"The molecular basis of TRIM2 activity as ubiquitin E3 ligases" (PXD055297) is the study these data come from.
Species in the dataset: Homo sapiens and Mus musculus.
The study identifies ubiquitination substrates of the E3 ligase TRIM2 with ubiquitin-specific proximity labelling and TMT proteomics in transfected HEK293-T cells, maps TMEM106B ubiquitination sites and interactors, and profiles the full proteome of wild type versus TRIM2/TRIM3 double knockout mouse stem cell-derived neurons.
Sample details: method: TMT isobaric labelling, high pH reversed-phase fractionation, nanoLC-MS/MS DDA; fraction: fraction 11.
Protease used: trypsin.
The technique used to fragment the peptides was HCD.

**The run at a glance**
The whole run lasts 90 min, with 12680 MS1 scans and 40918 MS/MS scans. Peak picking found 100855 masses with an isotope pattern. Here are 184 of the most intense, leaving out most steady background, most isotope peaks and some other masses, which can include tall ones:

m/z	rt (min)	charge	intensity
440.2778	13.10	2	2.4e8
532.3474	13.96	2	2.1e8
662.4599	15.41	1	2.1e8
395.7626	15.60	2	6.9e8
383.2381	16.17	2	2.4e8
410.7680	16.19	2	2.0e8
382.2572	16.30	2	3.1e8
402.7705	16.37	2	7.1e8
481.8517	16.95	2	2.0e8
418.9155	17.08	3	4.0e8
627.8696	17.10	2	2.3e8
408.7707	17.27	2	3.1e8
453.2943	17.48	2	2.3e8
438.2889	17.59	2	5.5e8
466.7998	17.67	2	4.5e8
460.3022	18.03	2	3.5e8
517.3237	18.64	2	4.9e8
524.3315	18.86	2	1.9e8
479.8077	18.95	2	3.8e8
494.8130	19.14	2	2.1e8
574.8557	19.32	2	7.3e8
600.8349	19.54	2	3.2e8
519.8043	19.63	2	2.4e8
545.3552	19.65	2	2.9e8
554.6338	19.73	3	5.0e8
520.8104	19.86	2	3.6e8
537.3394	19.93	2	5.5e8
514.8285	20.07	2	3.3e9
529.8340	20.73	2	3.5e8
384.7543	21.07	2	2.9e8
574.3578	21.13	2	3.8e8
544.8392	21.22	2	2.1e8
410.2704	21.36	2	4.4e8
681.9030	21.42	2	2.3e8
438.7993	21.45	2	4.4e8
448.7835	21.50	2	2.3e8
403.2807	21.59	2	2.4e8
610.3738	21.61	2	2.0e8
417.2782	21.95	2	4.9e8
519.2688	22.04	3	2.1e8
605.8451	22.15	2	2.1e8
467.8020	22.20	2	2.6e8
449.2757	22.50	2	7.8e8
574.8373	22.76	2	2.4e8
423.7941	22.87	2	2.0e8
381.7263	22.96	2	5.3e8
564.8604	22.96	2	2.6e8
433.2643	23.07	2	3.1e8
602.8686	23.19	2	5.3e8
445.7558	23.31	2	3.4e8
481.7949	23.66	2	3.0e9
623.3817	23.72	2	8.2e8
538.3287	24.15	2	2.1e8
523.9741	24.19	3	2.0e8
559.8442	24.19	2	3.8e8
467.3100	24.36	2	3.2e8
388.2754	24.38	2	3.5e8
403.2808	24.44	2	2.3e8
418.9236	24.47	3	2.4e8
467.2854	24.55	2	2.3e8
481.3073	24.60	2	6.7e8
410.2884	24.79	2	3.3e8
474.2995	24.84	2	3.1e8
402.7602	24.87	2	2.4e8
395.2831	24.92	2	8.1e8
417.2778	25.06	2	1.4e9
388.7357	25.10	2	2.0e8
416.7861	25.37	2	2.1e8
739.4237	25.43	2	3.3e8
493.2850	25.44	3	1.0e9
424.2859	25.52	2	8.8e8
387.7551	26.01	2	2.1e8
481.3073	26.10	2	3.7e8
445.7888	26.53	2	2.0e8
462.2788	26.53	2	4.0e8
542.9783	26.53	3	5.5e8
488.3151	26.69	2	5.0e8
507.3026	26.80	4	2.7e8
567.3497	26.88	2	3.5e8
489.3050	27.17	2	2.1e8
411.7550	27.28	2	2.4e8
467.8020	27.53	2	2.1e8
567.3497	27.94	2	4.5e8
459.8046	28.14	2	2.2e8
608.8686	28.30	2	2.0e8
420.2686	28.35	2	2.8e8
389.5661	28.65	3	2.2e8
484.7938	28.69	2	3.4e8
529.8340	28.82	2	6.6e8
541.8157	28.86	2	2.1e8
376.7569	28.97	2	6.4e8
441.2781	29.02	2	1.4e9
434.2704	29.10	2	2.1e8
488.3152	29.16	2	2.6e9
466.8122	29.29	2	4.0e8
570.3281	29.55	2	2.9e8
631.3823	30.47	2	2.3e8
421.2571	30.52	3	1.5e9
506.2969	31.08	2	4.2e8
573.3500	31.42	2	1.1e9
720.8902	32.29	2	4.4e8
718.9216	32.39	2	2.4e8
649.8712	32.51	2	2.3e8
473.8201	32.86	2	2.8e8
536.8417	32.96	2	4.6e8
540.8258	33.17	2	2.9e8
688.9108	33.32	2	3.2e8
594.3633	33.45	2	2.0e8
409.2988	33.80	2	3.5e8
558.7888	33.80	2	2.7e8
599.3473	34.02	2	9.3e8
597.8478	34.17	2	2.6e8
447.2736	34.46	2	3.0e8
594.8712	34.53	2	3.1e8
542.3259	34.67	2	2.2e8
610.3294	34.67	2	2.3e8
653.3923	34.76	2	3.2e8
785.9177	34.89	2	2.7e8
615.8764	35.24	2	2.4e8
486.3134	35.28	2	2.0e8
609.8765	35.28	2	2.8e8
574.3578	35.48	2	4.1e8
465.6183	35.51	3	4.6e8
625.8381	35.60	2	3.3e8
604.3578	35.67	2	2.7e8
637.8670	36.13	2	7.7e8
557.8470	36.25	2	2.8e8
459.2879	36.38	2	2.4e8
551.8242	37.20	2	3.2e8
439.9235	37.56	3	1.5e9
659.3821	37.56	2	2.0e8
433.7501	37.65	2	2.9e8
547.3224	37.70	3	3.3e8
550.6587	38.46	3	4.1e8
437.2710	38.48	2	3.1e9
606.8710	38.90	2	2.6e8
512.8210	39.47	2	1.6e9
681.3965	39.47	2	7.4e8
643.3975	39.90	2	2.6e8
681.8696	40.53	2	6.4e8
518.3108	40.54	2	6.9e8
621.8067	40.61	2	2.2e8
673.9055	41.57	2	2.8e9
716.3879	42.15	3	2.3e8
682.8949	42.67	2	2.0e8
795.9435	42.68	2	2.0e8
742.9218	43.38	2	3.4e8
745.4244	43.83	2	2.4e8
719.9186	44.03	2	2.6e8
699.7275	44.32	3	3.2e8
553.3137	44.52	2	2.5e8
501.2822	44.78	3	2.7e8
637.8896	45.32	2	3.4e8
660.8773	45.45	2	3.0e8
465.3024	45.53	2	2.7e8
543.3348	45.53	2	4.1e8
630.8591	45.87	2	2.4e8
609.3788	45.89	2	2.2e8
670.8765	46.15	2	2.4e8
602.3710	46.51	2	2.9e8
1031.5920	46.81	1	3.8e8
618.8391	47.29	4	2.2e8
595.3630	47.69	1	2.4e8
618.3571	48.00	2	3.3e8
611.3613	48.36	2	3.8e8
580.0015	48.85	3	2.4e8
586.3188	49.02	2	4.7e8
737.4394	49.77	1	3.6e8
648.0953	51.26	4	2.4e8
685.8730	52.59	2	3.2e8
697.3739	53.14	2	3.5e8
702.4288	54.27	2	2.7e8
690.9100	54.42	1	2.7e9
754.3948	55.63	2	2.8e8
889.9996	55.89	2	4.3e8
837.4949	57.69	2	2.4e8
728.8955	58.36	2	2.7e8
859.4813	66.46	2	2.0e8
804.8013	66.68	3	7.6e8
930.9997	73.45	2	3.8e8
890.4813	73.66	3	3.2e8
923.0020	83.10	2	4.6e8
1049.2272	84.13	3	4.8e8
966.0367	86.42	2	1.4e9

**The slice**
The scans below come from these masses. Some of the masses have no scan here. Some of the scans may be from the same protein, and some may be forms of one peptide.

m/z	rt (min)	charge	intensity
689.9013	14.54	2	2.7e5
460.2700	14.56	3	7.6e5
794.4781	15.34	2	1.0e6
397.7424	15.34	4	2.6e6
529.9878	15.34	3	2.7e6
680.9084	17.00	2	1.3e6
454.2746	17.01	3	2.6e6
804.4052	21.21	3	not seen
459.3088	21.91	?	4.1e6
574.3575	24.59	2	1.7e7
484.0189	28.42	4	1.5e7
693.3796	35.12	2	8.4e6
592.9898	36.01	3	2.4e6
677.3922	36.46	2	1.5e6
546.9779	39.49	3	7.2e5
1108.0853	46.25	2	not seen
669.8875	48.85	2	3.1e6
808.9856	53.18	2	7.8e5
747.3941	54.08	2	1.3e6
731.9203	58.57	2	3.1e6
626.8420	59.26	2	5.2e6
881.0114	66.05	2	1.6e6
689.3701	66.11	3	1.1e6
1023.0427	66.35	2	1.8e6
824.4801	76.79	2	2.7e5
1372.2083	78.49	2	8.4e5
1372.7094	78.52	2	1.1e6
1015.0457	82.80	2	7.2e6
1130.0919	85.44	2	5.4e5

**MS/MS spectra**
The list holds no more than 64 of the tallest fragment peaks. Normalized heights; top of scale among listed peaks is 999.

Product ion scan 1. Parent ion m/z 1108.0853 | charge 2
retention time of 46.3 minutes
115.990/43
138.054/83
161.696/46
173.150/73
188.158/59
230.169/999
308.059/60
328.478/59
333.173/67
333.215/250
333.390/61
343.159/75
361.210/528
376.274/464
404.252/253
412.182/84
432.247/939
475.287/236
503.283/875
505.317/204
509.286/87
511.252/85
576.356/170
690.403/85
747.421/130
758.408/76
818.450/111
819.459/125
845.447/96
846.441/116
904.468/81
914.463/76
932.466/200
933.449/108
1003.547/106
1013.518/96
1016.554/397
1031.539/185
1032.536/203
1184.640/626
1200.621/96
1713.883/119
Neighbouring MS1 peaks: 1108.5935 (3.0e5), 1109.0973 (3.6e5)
Hits:
#1 [+229.1629]-MAAPGTSSVPAPTAGNAEK[+229.1629]	90%
Protein: Probable ATP-dependent RNA helicase DDX46 (Ddx46, Q569Z5)
Peaks accounted for: 230.169 intact tag; 333.215 a1+; 343.159 int(PGTS); 361.210 b1+; 376.274 y1+; 404.252 a2+; 432.247 b2+; 475.287 a3+; 503.283 b3+; 505.317 y2+; 576.356 y3+; 690.403 y4+; 747.421 y5+; 758.408 b6+; 818.450 y6+; 845.447 b7+; 904.468 a8+; 914.463 b8-H2O+; 932.466 b8+; 1003.547 a9+; 1013.518 b9-H2O+; 1016.554 y8+; 1031.539 b9+; 1032.536 b9+ 13C; 1184.640 y10+

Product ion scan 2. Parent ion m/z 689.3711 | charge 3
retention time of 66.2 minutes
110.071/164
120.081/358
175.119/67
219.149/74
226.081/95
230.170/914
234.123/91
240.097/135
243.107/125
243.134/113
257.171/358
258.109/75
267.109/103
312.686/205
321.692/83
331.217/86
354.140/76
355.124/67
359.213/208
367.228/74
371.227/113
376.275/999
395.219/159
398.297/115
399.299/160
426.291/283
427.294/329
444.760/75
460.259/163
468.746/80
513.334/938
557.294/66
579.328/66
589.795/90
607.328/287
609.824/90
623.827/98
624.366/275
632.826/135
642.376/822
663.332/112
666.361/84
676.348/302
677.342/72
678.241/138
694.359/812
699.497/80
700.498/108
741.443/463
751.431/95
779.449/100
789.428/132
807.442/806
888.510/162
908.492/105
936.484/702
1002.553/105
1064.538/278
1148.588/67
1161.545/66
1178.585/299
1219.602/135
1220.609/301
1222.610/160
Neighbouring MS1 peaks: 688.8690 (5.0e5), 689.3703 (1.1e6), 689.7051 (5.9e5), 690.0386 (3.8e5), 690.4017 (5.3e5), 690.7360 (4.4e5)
Hits:
#1 [+229.1629]-ETFSLEQNFVEHK[+229.1629]	99%
Protein: Zinc finger protein 260 (Znf260, Q62513)
Peaks accounted for: 110.071 Imm-H; 120.081 Imm-F; 230.170 intact tag; 240.097 int(EQ-H2O); 243.107 int(QN); 243.134 int(LE); 257.171 y2++; 258.109 int(EQ); 267.109 int(EH); 312.686 y3-H2O++; 321.692 y3++; 331.217 a1+; 359.213 b1+; 371.227 y4++; 376.275 y1+; 444.760 y5++; 460.259 b2+; 513.334 y2+; 557.294 y7-NH3++; 579.328 a3+; 607.328 b3+; 624.366 y3-H2O+; 642.376 y3+; 666.361 a4+; 676.348 b4-H2O+; 694.359 b4+; 741.443 y4+; 779.449 a5+; 789.428 b5-H2O+; 807.442 b5+; 888.510 y5+; 908.492 a6+; 936.484 b6+; 1002.553 y6+; 1064.538 b7+; 1178.585 b8+

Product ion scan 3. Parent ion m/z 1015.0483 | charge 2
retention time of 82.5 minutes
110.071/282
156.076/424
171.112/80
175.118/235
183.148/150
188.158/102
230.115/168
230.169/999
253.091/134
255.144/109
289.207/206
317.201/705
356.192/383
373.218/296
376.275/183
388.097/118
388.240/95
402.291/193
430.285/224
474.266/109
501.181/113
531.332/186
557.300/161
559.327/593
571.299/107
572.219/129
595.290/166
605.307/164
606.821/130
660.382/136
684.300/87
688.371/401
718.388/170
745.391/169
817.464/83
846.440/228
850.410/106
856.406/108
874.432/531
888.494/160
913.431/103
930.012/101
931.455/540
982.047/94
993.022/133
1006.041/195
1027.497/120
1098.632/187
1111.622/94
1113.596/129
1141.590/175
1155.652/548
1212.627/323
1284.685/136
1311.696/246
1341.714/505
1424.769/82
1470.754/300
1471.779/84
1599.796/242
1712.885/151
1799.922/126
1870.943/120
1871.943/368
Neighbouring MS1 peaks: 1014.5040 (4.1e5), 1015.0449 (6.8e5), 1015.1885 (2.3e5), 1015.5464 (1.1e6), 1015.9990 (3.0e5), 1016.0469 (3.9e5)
Hits:
#1 [+229.1629]-SLEEGEGPIAVIMTPTR	99%
Protein: Probable ATP-dependent RNA helicase DDX46 (Ddx46, Q569Z5)
Peaks accounted for: 171.112 int(AV); 175.118 y1+; 230.169 intact tag; 289.207 a1+; 317.201 b1+; 356.192 y3-NH3+; 373.218 y3+; 402.291 a2+; 430.285 b2+; 474.266 y4+; 531.332 a3+; 559.327 b3+; 605.307 y5+; 688.371 b4+; 718.388 y6+; 745.391 b5+; 817.464 y7+; 846.440 a6+; 874.432 b6+; 888.494 y8+; 931.455 b7+; 1006.041 precursor-H2O++; 1098.632 y10+; 1113.596 a9+; 1141.590 b9+; 1155.652 y11+; 1212.627 b10+; 1284.685 y12+; 1311.696 b11+; 1341.714 y13+; 1424.769 b12+; 1470.754 y14+; 1599.796 y15+; 1712.885 y16+

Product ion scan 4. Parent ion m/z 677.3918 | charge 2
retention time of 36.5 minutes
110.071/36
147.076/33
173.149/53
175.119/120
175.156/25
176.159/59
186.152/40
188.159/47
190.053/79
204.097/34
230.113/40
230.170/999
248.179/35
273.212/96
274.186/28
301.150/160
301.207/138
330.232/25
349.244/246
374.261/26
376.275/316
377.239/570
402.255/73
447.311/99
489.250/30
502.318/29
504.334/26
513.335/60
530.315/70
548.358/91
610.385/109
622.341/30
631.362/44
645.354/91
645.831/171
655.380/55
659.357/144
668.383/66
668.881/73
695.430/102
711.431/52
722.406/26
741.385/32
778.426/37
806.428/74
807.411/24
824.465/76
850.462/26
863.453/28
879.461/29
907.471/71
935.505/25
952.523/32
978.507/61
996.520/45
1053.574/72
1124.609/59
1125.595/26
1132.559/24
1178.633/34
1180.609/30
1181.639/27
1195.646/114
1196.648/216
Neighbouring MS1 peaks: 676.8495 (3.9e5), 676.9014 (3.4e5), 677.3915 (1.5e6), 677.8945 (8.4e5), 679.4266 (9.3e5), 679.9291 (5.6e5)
Hits:
#1 [+229.1629]-ATQEFTAK[+229.1629]	99%
Protein: N-acetylneuraminate lyase (Npl, Q9DCJ9)
Peaks accounted for: 230.170 intact tag; 273.212 a1+; 301.207 b1+; 374.261 a2+; 376.275 y1+; 402.255 b2+; 447.311 y2+; 502.318 a3+; 530.315 b3+; 548.358 y3+; 631.362 a4+; 659.357 b4+; 668.383 precursor-H2O++; 668.881 precursor-NH3++; 695.430 y4+; 778.426 a5+; 806.428 b5+; 824.465 y5+; 907.471 b6+; 935.505 y6-NH3+; 952.523 y6+; 978.507 b7+; 1053.574 y7+

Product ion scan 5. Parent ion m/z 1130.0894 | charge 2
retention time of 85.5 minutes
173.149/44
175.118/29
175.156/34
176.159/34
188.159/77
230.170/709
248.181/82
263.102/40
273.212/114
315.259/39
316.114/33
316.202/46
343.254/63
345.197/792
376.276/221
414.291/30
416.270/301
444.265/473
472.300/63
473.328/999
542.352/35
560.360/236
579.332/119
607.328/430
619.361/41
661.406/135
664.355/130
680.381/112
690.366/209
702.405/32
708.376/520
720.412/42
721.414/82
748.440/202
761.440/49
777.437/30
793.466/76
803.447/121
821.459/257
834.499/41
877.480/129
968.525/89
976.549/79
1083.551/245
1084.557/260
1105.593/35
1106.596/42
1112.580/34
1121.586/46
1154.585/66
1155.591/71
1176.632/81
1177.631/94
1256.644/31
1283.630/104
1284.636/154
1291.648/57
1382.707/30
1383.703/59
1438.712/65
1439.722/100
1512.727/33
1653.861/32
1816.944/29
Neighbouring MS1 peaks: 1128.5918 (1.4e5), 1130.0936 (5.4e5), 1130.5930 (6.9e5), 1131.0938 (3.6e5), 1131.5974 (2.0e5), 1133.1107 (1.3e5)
Hits:
#1 [+229.1629]-DVYTIFDAEVESTSPK[+229.1629]	99%
Protein: Exocyst complex component 6B (Exoc6b, A6H5Z3)
Peaks accounted for: 230.170 intact tag; 263.102 int(FD); 316.114 int(DAE); 345.197 b1+; 376.276 y1+; 416.270 a2+; 444.265 b2+; 473.328 y2+; 542.352 y3-H2O+; 560.360 y3+; 579.332 a3+; 607.328 b3+; 661.406 y4+; 680.381 a4+; 690.366 b4-H2O+; 708.376 b4+; 748.440 y5+; 793.466 a5+; 803.447 b5-H2O+; 821.459 b5+; 877.480 y6+; 968.525 b6+; 976.549 y7+; 1083.551 b7+; 1084.557 b7+ 13C; 1105.593 y8+; 1106.596 y8+ 13C; 1121.586 precursor-NH3++; 1154.585 b8+; 1155.591 b8+ 13C; 1176.632 y9+; 1177.631 y9+ 13C; 1283.630 b9+; 1284.636 b9+ 13C; 1291.648 y10+; 1382.707 b10+; 1438.712 y11+; 1439.722 y11+ 13C

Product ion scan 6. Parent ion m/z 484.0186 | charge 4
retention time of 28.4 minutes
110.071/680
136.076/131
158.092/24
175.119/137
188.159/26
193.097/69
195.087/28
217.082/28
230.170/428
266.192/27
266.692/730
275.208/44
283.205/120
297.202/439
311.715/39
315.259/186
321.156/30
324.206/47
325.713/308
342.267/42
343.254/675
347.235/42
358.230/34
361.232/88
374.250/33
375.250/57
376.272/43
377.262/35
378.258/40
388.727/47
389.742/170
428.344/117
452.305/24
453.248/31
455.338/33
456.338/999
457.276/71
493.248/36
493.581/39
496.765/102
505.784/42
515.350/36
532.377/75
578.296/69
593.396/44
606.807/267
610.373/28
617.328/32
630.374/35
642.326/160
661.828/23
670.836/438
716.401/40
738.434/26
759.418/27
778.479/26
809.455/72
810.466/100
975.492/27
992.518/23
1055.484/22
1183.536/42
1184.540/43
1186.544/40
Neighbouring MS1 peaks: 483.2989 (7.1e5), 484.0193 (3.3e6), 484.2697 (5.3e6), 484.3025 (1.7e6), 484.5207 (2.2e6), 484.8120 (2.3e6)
Hits:
#1 [+229.1629]-IIHGAGYSEEDK[+229.1629]R	99%
Protein: Guanine nucleotide-binding protein subunit alpha-11 (Gna11, P21278)
Peaks accounted for: 110.071 Imm-H; 136.076 Imm-Y; 158.092 y1-NH3+; 175.119 y1+; 195.087 int(HG); 217.082 int(SE); 230.170 intact tag; 266.692 y2++; 297.202 b3++; 315.259 a1+; 324.206 y3++; 325.713 b4++; 343.254 b1+; 361.232 b5++; 388.727 y4++; 389.742 b6++; 428.344 a2+; 453.248 y5++; 456.338 b2+; 493.248 y11+++; 493.581 y11+++ 13C; 496.765 y6++; 505.784 b8-H2O++; 515.350 y2-NH3+; 532.377 y2+; 578.296 y7++; 593.396 b3+; 606.807 y8++; 630.374 y3-NH3+; 642.326 y9++; 661.828 y10-H2O++; 670.836 y10++; 759.418 y4-NH3+; 778.479 b6+; 975.492 y6-NH3+; 992.518 y6+

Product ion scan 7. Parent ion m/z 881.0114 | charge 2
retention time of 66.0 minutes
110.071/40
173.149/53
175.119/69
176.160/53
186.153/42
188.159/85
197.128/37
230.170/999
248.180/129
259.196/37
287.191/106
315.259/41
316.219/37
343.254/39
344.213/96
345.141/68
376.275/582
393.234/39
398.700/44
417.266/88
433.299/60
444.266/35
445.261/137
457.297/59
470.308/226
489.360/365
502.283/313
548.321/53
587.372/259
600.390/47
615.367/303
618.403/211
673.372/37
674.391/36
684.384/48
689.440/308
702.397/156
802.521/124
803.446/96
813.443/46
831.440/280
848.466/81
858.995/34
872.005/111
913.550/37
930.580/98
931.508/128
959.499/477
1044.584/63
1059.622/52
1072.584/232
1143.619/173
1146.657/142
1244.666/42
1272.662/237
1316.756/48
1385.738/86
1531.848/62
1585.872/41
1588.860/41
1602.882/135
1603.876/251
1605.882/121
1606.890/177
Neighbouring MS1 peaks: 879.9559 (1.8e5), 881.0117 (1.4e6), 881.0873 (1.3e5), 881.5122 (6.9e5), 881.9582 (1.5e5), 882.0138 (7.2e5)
Hits:
#1 [+229.1629]-GGTGISEQIAELK[+229.1629]	99%
Protein: Probable ATP-dependent RNA helicase DDX46 (Ddx46, Q569Z5)
Peaks accounted for: 230.170 intact tag; 259.196 a1+; 287.191 b1+; 316.219 a2+; 344.213 b2+; 345.141 int(SEQ); 376.275 y1+; 417.266 a3+; 445.261 b3+; 489.360 y2+; 502.283 b4+; 587.372 a5+; 600.390 y3-H2O+; 615.367 b5+; 618.403 y3+; 684.384 b6-H2O+; 689.440 y4+; 702.397 b6+; 802.521 y5+; 803.446 a7+; 831.440 b7+; 872.005 precursor-H2O++; 913.550 y6-NH3+; 930.580 y6+; 931.508 a8+; 959.499 b8+; 1044.584 a9+; 1059.622 y7+; 1072.584 b9+; 1143.619 b10+; 1146.657 y8+; 1244.666 a11+; 1272.662 b11+; 1316.756 y10+; 1385.738 b12+

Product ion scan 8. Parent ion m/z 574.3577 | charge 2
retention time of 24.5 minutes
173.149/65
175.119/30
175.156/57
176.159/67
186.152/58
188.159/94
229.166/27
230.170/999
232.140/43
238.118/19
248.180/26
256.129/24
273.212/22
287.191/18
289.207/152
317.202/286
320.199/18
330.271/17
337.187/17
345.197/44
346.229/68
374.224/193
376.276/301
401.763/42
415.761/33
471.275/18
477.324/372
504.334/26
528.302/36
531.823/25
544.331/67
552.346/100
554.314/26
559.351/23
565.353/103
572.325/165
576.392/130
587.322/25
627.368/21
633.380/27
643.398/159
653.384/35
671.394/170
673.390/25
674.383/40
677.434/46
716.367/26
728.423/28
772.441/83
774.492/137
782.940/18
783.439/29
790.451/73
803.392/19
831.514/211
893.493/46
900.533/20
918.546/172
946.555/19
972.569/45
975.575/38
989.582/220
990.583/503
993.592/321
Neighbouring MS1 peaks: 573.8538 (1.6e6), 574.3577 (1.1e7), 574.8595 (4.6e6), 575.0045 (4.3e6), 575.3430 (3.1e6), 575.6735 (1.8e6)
Hits:
#1 [+229.1629]-SGPTVTK[+229.1629]	99%
Protein: Probable ATP-dependent RNA helicase DDX46 (Ddx46, Q569Z5)
Peaks accounted for: 230.170 intact tag; 238.118 int(GPT-H2O); 256.129 int(GPT); 289.207 a1+; 317.202 b1+; 346.229 a2+; 374.224 b2+; 376.276 y1+; 471.275 b3+; 477.324 y2+; 544.331 a4+; 554.314 b4-H2O+; 565.353 precursor-H2O++; 572.325 b4+; 576.392 y3+; 643.398 a5+; 653.384 b5-H2O+; 671.394 b5+; 677.434 y4+; 772.441 b6+; 774.492 y5+; 831.514 y6+

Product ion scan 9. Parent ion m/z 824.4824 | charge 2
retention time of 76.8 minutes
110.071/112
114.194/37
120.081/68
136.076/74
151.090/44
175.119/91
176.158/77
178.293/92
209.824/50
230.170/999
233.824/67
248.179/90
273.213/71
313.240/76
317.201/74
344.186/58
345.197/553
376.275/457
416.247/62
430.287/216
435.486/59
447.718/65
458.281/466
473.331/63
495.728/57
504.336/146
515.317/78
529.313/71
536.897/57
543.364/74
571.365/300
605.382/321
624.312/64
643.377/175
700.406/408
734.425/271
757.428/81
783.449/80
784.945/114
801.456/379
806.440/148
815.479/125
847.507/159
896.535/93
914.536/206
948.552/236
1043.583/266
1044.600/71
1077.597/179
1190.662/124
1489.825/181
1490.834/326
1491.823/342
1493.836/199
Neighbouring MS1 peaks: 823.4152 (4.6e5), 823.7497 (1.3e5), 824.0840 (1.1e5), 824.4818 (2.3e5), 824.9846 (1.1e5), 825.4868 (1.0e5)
Hits:
#1 [+229.1629]-DLLETIETQK[+229.1629]	99%
Protein: GRIP and coiled-coil domain-containing protein 1 (Gcc1, Q9D4H2)
Peaks accounted for: 230.170 intact tag; 317.201 a1+; 345.197 b1+; 376.275 y1+; 430.287 a2+; 458.281 b2+; 504.336 y2+; 543.364 a3+; 571.365 b3+; 605.382 y3+; 643.377 y9-H2O++; 700.406 b4+; 734.425 y4+; 783.449 b5-H2O+; 801.456 b5+; 815.479 precursor-H2O++; 847.507 y5+; 896.535 b6-H2O+; 914.536 b6+; 948.552 y6+; 1043.583 b7+; 1077.597 y7+

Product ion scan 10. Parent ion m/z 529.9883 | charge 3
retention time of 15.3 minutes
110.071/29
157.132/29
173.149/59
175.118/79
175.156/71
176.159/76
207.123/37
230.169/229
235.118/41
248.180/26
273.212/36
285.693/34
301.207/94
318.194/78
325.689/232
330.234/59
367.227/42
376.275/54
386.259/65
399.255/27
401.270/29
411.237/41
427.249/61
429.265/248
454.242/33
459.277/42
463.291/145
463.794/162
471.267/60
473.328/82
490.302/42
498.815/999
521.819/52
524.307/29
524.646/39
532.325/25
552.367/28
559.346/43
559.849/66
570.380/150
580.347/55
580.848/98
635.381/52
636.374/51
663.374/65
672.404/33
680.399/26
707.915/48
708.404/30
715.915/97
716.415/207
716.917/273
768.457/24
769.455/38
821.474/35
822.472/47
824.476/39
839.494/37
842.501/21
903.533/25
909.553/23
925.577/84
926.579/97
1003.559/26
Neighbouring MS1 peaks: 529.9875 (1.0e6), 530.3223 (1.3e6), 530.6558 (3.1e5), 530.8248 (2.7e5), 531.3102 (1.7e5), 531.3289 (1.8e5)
Hits:
#1 [+229.1629]-AQPHPK[+229.1629]PQAR	98%
Protein: Zinc finger protein 512 (Znf512, Q69Z99)
Peaks accounted for: 110.071 Imm-H; 175.118 y1+; 230.169 intact tag; 273.212 a1+; 301.207 b1+; 401.270 a2+; 429.265 b2+; 454.242 y4-NH3+; 463.291 y6++; 463.794 y6++ 13C; 471.267 y4+; 524.307 precursor-NH3+++; 524.646 precursor-NH3+++ 13C; 559.346 b6++; 580.347 y8++; 635.381 a4+; 663.374 b4+; 925.577 y6+; 926.579 y6+ 13C

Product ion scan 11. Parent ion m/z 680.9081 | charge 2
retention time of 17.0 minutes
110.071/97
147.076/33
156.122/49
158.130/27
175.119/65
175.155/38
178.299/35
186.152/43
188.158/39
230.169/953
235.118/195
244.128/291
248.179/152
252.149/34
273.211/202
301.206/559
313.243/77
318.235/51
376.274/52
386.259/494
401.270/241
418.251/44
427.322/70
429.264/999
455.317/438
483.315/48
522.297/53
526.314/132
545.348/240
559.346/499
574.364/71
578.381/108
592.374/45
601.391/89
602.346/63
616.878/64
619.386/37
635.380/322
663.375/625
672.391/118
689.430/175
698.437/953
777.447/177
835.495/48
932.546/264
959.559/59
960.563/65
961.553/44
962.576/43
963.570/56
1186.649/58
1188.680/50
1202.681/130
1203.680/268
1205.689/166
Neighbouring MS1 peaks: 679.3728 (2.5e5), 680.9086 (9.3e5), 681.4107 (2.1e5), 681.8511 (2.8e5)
Compared with scan 10, this peptide measures about 227.14 Da lighter. The peaks in common include scan 10's b1+, b2+, b4+ and b6++. Shifted by that mass: that scan's y4+ to 244.128 (y2+ here), y6+ to 698.437 (y4+ here).
Hits:
#1 [+229.1629]-AQPHPK[+229.1629]PQ	99%
Protein: Zinc finger protein 512 (Znf512, Q69Z99)
Peaks accounted for: 110.071 Imm-H; 147.076 y1+; 230.169 intact tag; 235.118 int(PH); 244.128 y2+; 273.211 a1+; 301.206 b1+; 401.270 a2+; 418.251 y5++; 427.322 int(PK[+229.1629]-CO); 429.264 b2+; 455.317 int(PK[+229.1629]); 522.297 y7-NH3++; 526.314 b3+; 559.346 b6++; 592.374 int(HPK[+229.1629]); 601.391 y3+; 635.380 a4+; 663.375 b4+; 672.391 precursor-NH3++; 689.430 int(PHPK[+229.1629]); 698.437 y4+; 835.495 y5+; 932.546 y6+

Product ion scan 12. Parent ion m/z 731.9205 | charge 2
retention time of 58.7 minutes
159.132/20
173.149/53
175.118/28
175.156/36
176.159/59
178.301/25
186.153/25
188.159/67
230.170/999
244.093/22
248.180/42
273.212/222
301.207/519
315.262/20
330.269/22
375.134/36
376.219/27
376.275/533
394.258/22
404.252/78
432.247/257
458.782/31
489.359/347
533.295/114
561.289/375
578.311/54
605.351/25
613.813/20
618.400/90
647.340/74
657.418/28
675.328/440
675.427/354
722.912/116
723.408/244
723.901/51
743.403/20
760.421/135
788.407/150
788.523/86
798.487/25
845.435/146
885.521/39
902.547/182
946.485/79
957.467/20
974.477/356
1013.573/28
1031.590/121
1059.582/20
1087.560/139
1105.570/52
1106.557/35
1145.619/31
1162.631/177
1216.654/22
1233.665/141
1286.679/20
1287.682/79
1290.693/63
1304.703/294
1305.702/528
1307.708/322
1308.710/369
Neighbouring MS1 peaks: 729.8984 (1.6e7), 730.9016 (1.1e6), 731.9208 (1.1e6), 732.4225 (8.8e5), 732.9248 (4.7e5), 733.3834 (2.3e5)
Hits:
#1 [+229.1629]-AMENIGELK[+229.1629]	99%
Protein: Probable ATP-dependent RNA helicase DDX46 (Ddx46, Q569Z5)
Peaks accounted for: 230.170 intact tag; 244.093 int(EN); 273.212 a1+; 301.207 b1+; 375.134 int(MEN); 376.275 y1+; 404.252 a2+; 432.247 b2+; 489.359 y2+; 533.295 a3+; 561.289 b3+; 618.400 y3+; 647.340 a4+; 657.418 y4-H2O+; 675.328 b4+; 675.427 y4+; 722.912 precursor-H2O++; 723.408 precursor-NH3++; 760.421 a5+; 788.407 b5+; 845.435 b6+; 885.521 y6-NH3+; 902.547 y6+; 946.485 a7+; 974.477 b7+; 1013.573 y7-H2O+; 1031.590 y7+; 1087.560 b8+; 1162.631 y8+

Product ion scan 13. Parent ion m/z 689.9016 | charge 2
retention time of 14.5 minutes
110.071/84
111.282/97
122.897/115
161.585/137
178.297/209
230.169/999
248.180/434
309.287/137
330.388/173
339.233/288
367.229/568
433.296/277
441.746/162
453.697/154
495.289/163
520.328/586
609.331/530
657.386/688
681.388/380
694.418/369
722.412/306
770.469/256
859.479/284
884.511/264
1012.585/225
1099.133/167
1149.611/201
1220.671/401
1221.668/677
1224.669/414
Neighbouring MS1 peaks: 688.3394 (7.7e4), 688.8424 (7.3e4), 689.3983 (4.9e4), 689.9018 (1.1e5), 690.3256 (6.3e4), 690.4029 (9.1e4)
Hits:
#1 [+229.1629]-HQNIHSGK[+229.1629]	99%
Protein: Zinc finger protein 260 (Znf260, Q62513)
Peaks accounted for: 110.071 Imm-H; 230.169 intact tag; 339.233 a1+; 367.229 b1+; 433.296 y2+; 495.289 b2+; 520.328 y3+; 609.331 b3+; 657.386 y4+; 681.388 precursor-NH3++; 694.418 a4+; 722.412 b4+; 770.469 y5+; 859.479 b5+; 884.511 y6+

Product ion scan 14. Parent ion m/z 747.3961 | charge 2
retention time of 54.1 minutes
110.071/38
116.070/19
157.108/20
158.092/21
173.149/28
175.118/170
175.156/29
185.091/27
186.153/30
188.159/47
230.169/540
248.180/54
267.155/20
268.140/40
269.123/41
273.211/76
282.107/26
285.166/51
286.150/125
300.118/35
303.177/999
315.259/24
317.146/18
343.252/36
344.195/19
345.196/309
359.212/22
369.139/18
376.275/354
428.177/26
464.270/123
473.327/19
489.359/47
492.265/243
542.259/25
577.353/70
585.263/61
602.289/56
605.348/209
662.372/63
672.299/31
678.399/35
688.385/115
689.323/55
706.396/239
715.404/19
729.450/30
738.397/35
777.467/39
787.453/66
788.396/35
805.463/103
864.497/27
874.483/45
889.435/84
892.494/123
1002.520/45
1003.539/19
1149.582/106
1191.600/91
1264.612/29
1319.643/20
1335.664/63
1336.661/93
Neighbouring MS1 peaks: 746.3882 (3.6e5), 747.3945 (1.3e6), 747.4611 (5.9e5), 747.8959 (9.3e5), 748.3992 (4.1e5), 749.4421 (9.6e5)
Hits:
#1 [+229.1629]-DFLTVSPSDQR	99%
Protein: 28S rRNA (cytosine-C(5))-methyltransferase (Nsun5, Q8K4F6)
Peaks accounted for: 157.108 y1-H2O+; 158.092 y1-NH3+; 175.118 y1+; 185.091 int(SP); 230.169 intact tag; 282.107 int(PSD-H2O); 285.166 y2-H2O+; 286.150 y2-NH3+; 300.118 int(PSD); 303.177 y2+; 345.196 b1+; 428.177 int(PSDQ); 464.270 a2+; 492.265 b2+; 577.353 a3+; 585.263 y5-NH3+; 602.289 y5+; 605.348 b3+; 672.299 y6-NH3+; 678.399 a4+; 688.385 b4-H2O+; 689.323 y6+; 706.396 b4+; 777.467 a5+; 787.453 b5-H2O+; 805.463 b5+; 864.497 a6+; 874.483 b6-H2O+; 889.435 y8+; 892.494 b6+; 1002.520 y9+; 1149.582 y10+; 1191.600 b9+

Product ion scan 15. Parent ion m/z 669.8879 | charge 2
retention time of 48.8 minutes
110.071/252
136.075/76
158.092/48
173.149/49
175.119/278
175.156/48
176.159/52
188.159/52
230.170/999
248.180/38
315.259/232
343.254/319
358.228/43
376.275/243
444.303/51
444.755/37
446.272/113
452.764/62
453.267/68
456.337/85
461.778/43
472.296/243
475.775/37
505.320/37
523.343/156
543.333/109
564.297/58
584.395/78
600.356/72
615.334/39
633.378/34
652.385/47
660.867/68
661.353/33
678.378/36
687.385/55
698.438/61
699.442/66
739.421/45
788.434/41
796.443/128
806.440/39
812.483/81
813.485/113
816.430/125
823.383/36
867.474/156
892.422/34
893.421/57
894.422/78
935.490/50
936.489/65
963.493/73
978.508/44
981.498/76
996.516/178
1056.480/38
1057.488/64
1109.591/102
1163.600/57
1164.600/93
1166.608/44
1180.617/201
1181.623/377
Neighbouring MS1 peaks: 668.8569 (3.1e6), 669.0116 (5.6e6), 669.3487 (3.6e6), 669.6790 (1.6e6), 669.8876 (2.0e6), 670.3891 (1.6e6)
Hits:
#1 [+229.1629]-IEAGSEFK[+229.1629]	99%
Protein: Death-associated protein kinase 3 (Dapk3, O54784)
Peaks accounted for: 230.170 intact tag; 315.259 a1+; 343.254 b1+; 376.275 y1+; 444.303 a2+; 472.296 b2+; 523.343 y2+; 543.333 b3+; 600.356 b4+; 652.385 y3+; 687.385 b5+; 739.421 y4+; 788.434 a6+; 796.443 y5+; 816.430 b6+; 867.474 y6+; 963.493 b7+; 978.508 y7-H2O+; 996.516 y7+

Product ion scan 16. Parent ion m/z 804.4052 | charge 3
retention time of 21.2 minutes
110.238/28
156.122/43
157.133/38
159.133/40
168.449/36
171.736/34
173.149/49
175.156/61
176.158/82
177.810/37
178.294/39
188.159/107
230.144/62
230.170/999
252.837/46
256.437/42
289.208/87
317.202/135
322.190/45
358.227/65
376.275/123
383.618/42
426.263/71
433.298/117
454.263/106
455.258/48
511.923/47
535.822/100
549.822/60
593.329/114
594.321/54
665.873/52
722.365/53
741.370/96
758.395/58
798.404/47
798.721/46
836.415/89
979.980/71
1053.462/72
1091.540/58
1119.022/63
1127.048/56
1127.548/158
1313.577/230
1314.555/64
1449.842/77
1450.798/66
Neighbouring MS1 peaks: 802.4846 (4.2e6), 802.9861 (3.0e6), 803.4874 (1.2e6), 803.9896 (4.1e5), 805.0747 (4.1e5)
Hits:
#1 [+229.1629]-SHTGEK[+229.1629]PYGC[+57.0215]NEC[+57.0215]GK[+229.1629]	95%
Protein: Zinc finger protein 260 (Znf260, Q62513) (or a close relative)
Peaks accounted for: 230.170 intact tag; 289.208 a1+; 317.202 b1+; 376.275 y1+; 426.263 a2+; 433.298 y2+; 454.263 b2+; 549.822 b6++; 593.329 y3+; 594.321 b4-H2O+; 722.365 y4+; 741.370 b5+; 798.404 precursor-H2O+++; 798.721 precursor-NH3+++; 836.415 y5+; 1053.462 y7+; 1313.577 y9+

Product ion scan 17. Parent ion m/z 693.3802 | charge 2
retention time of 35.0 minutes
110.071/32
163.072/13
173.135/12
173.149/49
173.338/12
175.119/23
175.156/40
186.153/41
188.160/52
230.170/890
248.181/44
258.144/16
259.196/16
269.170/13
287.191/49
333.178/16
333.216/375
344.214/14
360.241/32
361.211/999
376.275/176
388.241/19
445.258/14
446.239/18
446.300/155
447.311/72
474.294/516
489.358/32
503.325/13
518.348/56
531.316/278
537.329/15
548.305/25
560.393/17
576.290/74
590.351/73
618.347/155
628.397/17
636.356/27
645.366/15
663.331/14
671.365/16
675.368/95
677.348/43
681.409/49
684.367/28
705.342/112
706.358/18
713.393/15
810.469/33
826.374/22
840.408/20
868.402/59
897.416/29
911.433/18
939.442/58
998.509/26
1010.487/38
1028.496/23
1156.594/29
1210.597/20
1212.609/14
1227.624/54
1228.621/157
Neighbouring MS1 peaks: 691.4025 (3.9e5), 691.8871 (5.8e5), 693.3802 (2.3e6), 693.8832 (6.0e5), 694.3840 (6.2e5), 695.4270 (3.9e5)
Hits:
#1 [+229.1629]-GTGMEYAAK[+229.1629]	99%
Protein: Death-associated protein kinase 3 (Dapk3, O54784)
Peaks accounted for: 230.170 intact tag; 259.196 a1+; 287.191 b1+; 360.241 a2+; 376.275 y1+; 388.241 b2+; 445.258 b3+; 447.311 y2+; 518.348 y3+; 548.305 a4+; 576.290 b4+; 677.348 a5+; 681.409 y4+; 684.367 precursor-H2O++; 705.342 b5+; 840.408 a6+; 868.402 b6+; 939.442 b7+; 998.509 y7+; 1010.487 b8+

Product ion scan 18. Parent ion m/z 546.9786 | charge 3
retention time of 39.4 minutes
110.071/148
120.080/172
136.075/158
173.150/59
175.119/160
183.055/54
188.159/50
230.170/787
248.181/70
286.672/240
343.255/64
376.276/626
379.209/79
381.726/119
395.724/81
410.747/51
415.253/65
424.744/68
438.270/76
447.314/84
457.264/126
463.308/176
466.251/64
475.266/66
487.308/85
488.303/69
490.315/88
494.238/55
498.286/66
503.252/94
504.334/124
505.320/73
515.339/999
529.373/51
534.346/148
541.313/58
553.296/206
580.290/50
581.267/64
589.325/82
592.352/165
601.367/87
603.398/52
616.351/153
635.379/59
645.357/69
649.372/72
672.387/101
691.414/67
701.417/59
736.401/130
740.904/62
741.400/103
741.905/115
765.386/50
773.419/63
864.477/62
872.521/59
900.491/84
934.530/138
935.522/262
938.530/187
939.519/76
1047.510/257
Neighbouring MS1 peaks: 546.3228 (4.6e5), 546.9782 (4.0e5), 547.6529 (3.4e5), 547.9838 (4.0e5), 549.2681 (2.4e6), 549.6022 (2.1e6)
Hits:
#1 [+229.1629]-REFQLSDSAK[+229.1629]	99%
Protein: Guanine nucleotide-binding protein subunit alpha-11 (Gna11, P21278)
Peaks accounted for: 120.080 Imm-F; 230.170 intact tag; 376.276 y1+; 395.724 b4++; 447.314 y2+; 498.286 b2-NH3+; 534.346 y3+; 553.296 b7++; 645.357 b3-NH3+; 649.372 y4+; 736.401 y5+; 773.419 b4-NH3+

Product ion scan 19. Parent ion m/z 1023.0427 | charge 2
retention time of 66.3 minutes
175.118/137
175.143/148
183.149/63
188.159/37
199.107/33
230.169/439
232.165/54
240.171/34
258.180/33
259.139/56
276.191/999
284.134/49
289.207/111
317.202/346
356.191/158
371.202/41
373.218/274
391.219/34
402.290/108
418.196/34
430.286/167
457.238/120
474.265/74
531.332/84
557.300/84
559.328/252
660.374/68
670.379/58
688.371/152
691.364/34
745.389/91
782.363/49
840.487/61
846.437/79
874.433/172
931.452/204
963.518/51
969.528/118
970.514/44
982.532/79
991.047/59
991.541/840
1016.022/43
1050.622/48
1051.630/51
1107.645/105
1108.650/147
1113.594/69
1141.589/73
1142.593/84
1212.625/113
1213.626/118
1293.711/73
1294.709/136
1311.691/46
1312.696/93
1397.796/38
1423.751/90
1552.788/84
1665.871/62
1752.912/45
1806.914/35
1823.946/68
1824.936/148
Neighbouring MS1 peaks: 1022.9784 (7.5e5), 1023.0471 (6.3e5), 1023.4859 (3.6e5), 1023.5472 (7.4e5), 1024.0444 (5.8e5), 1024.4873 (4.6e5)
Relative to scan 3, this peptide measures about 15.99 Da heavier. The peaks in common include scan 3's b6+, b7+, b9+, b10+, b11+, y1+, y3+ and y4+.
Hits:
#1 [+229.1629]-SLEEGEGPIAVIM[+15.9949]TPTR	99%
Protein: Probable ATP-dependent RNA helicase DDX46 (Ddx46, Q569Z5)
Peaks accounted for: 175.118 y1+; 230.169 intact tag; 259.139 y2-NH3+; 289.207 a1+; 317.202 b1+; 356.191 y3-NH3+; 373.218 y3+; 402.290 a2+; 430.286 b2+; 457.238 y4-NH3+; 474.265 y4+; 531.332 a3+; 557.300 y5-CH4SO+; 559.328 b3+; 660.374 a4+; 688.371 b4+; 745.389 b5+; 840.487 y8-CH4SO+; 846.437 a6+; 874.433 b6+; 931.452 b7+; 991.047 precursor-CH4SO++; 1050.622 y10-CH4SO+; 1051.630 y10-CH4SO+ 13C; 1107.645 y11-CH4SO+; 1113.594 a9+; 1141.589 b9+; 1142.593 b9+ 13C; 1212.625 b10+; 1213.626 b10+ 13C; 1293.711 y13-CH4SO+; 1311.691 b11+

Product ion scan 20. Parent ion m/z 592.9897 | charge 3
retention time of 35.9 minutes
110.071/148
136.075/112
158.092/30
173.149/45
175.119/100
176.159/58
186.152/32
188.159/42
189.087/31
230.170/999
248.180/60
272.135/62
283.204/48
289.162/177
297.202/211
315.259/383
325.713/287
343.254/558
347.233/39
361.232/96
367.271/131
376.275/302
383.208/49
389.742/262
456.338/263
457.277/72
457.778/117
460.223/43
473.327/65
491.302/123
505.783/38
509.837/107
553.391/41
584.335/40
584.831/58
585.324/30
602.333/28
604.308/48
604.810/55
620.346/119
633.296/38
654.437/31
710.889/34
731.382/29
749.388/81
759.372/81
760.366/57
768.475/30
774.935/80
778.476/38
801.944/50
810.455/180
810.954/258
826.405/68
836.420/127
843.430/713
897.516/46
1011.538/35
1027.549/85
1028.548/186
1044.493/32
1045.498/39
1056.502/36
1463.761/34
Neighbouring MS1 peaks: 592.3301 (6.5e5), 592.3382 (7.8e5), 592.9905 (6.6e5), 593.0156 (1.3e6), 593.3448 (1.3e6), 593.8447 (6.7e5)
Compared with scan 6, the neutral mass is about 156.10 Da lighter. Recurring here: that scan's b1+, b2+, b3++, b4++, b5++, b6+ and b6++. Moved by the same mass: scan 6's y2+ to 376.275 (y1+ here), y6+ to 836.420 (y5+ here).
Hits:
#1 [+229.1629]-IIHGAGYSEEDK[+229.1629]	99%
Protein: Guanine nucleotide-binding protein subunit alpha-11 (Gna11, P21278)
Peaks accounted for: 110.071 Imm-H; 136.075 Imm-Y; 230.170 intact tag; 297.202 b3++; 315.259 a1+; 325.713 b4++; 343.254 b1+; 361.232 b5++; 376.275 y1+; 389.742 b6++; 456.338 b2+; 491.302 y2+; 505.783 b8-H2O++; 602.333 y3-H2O+; 620.346 y3+; 731.382 y4-H2O+; 749.388 y4+; 778.476 b6+; 836.420 y5+; 1056.502 y7+
Likely co-fragmented peptide: [+229.1629]-IPITNENR, 2+, precursor 593.34. Ions: 175.119 y1+; 289.162 y2+; 553.391 b3+; 633.296 y5+; 654.437 b4+; 843.430 y7+

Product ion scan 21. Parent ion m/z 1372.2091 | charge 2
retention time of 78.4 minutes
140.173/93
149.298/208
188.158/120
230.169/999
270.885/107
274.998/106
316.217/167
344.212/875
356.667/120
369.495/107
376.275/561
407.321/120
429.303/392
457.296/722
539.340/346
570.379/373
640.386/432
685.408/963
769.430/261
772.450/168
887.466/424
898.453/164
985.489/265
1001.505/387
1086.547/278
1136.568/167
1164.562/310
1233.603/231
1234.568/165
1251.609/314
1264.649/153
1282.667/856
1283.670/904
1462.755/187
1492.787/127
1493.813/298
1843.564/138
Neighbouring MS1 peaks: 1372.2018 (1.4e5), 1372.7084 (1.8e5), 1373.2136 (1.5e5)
Hits:
#1 [+229.1629]-NILDSDNYSPIPVTSEETYK[+229.1629]	99%
Protein: Exocyst complex component 6B (Exoc6b, A6H5Z3)
Peaks accounted for: 230.169 intact tag; 316.217 a1+; 344.212 b1+; 376.275 y1+; 429.303 a2+; 457.296 b2+; 539.340 y2+; 570.379 b3+; 640.386 y3+; 685.408 b4+; 769.430 y4+; 772.450 b5+; 887.466 b6+; 985.489 y6+; 1001.505 b7+; 1086.547 y7+; 1164.562 b8+; 1233.603 b9-H2O+; 1234.568 b9-NH3+; 1251.609 b9+; 1264.649 y9-H2O+; 1282.667 y9+; 1283.670 y9+ 13C; 1492.787 y11+

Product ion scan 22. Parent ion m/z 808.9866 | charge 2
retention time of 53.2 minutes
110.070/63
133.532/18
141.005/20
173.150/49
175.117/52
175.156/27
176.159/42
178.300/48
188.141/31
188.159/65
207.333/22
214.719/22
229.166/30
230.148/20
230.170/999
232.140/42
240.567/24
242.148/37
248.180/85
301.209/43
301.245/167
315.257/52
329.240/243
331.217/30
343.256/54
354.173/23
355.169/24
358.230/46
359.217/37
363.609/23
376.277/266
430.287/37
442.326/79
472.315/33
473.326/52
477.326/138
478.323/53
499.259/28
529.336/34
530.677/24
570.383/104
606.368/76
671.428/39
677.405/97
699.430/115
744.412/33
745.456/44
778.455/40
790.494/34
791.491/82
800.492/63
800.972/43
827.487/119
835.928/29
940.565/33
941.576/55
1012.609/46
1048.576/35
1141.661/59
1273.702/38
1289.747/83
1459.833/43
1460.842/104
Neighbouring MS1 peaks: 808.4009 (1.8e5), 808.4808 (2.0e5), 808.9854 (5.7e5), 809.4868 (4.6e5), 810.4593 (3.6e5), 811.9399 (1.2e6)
Hits:
#1 [+229.1629]-VLQEQIAETK[+229.1629]	99%
Protein: GRIP and coiled-coil domain-containing protein 1 (Gcc1, Q9D4H2)
Peaks accounted for: 230.170 intact tag; 301.245 a1+; 329.240 b1+; 376.277 y1+; 442.326 b2+; 477.326 y2+; 570.383 b3+; 606.368 y3+; 671.428 a4+; 677.405 y4+; 699.430 b4+; 790.494 y5+; 827.487 b5+; 940.565 b6+

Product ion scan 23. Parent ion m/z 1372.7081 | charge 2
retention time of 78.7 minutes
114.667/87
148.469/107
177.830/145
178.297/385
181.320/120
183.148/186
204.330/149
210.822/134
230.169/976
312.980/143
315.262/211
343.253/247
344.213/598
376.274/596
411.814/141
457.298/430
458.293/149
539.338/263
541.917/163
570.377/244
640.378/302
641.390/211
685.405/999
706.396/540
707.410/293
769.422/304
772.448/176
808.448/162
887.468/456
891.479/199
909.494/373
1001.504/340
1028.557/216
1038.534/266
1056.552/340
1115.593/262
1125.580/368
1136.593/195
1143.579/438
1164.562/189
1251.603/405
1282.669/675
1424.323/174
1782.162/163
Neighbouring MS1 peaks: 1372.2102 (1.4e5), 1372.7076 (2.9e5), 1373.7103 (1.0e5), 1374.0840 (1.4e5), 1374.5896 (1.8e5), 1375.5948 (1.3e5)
Hits:
#1 [+229.1629]-NILDSDNYSPIPVTSEETYK[+229.1629] picked at isotope +1	99%
Protein: Exocyst complex component 6B (Exoc6b, A6H5Z3)
Peaks accounted for: 230.169 intact tag; 344.213 b1+; 376.274 y1+; 457.298 b2+; 539.338 y2+; 570.377 b3+; 640.378 y3+; 685.405 b4+; 769.422 y4+; 772.448 b5+; 887.468 b6+; 1001.504 b7+; 1164.562 b8+; 1251.603 b9+; 1282.669 y9+

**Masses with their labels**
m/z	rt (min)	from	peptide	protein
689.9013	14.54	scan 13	[+229.1629]-HQNIHSGK[+229.1629]	Znf260
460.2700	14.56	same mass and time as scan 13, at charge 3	[+229.1629]-HQNIHSGK[+229.1629]	Znf260
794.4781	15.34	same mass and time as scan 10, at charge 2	[+229.1629]-AQPHPK[+229.1629]PQAR	Znf512
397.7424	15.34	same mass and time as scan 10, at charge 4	[+229.1629]-AQPHPK[+229.1629]PQAR	Znf512
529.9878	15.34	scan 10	[+229.1629]-AQPHPK[+229.1629]PQAR	Znf512
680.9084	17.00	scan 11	[+229.1629]-AQPHPK[+229.1629]PQ	Znf512
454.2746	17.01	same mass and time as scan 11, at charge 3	[+229.1629]-AQPHPK[+229.1629]PQ	Znf512
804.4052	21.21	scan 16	[+229.1629]-SHTGEK[+229.1629]PYGC[+57.0215]NEC[+57.0215]GK[+229.1629]	Znf260 (or a close relative)
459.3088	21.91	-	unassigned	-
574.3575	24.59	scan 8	[+229.1629]-SGPTVTK[+229.1629]	Ddx46
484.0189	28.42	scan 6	[+229.1629]-IIHGAGYSEEDK[+229.1629]R	Gna11
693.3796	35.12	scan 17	[+229.1629]-GTGMEYAAK[+229.1629]	Dapk3
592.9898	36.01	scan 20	[+229.1629]-IIHGAGYSEEDK[+229.1629]	Gna11
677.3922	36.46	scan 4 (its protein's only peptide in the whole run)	[+229.1629]-ATQEFTAK[+229.1629]	Npl (rests on one peptide)
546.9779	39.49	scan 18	[+229.1629]-REFQLSDSAK[+229.1629]	Gna11
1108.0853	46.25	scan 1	[+229.1629]-MAAPGTSSVPAPTAGNAEK[+229.1629]	Ddx46
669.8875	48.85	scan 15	[+229.1629]-IEAGSEFK[+229.1629]	Dapk3
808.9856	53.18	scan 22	[+229.1629]-VLQEQIAETK[+229.1629]	Gcc1
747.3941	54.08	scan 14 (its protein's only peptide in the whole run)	[+229.1629]-DFLTVSPSDQR	Nsun5 (rests on one peptide)
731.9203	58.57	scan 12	[+229.1629]-AMENIGELK[+229.1629]	Ddx46
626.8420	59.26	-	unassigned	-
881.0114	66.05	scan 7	[+229.1629]-GGTGISEQIAELK[+229.1629]	Ddx46
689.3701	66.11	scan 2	[+229.1629]-ETFSLEQNFVEHK[+229.1629]	Znf260
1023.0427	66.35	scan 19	[+229.1629]-SLEEGEGPIAVIM[+15.9949]TPTR	Ddx46
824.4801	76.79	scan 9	[+229.1629]-DLLETIETQK[+229.1629]	Gcc1
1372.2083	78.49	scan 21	[+229.1629]-NILDSDNYSPIPVTSEETYK[+229.1629]	Exoc6b
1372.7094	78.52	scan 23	[+229.1629]-NILDSDNYSPIPVTSEETYK[+229.1629] picked at isotope +1	Exoc6b
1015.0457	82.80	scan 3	[+229.1629]-SLEEGEGPIAVIMTPTR	Ddx46
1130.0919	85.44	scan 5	[+229.1629]-DVYTIFDAEVESTSPK[+229.1629]	Exoc6b

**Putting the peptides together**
- Scans 1, 3, 7, 8, 12 and 19: 5 peptides of Probable ATP-dependent RNA helicase DDX46 (Ddx46, Q569Z5). These scans cover residues 178-186, 257-263, 439-455, 481-493 and 830-848 of its 1032 residues.
- Scans 2, 13 and 16: 3 peptides of Zinc finger protein 260 (Znf260, Q62513). These scans cover residues 30-42, 177-184 and 348-362 of its 407 residues. 1 of the peptides could also come from a close relative.
- Scans 5, 21 and 23: 2 peptides of Exocyst complex component 6B (Exoc6b, A6H5Z3). These scans cover residues 248-263 and 446-465 of its 810 residues.
- Scans 6, 18 and 20: 3 peptides of Guanine nucleotide-binding protein subunit alpha-11 (Gna11, P21278). These scans cover residues 61-73 and 149-158 of its 359 residues.
- Scans 9 and 22: 2 peptides of GRIP and coiled-coil domain-containing protein 1 (Gcc1, Q9D4H2). These scans cover residues 16-25 and 217-226 of its 778 residues.
- Scans 10 and 11: 2 peptides of Zinc finger protein 512 (Znf512, Q69Z99). These scans cover residues 135-144 of its 562 residues.
- Scans 15 and 17: 2 peptides of Death-associated protein kinase 3 (Dapk3, O54784). These scans cover residues 34-42 and 168-175 of its 448 residues.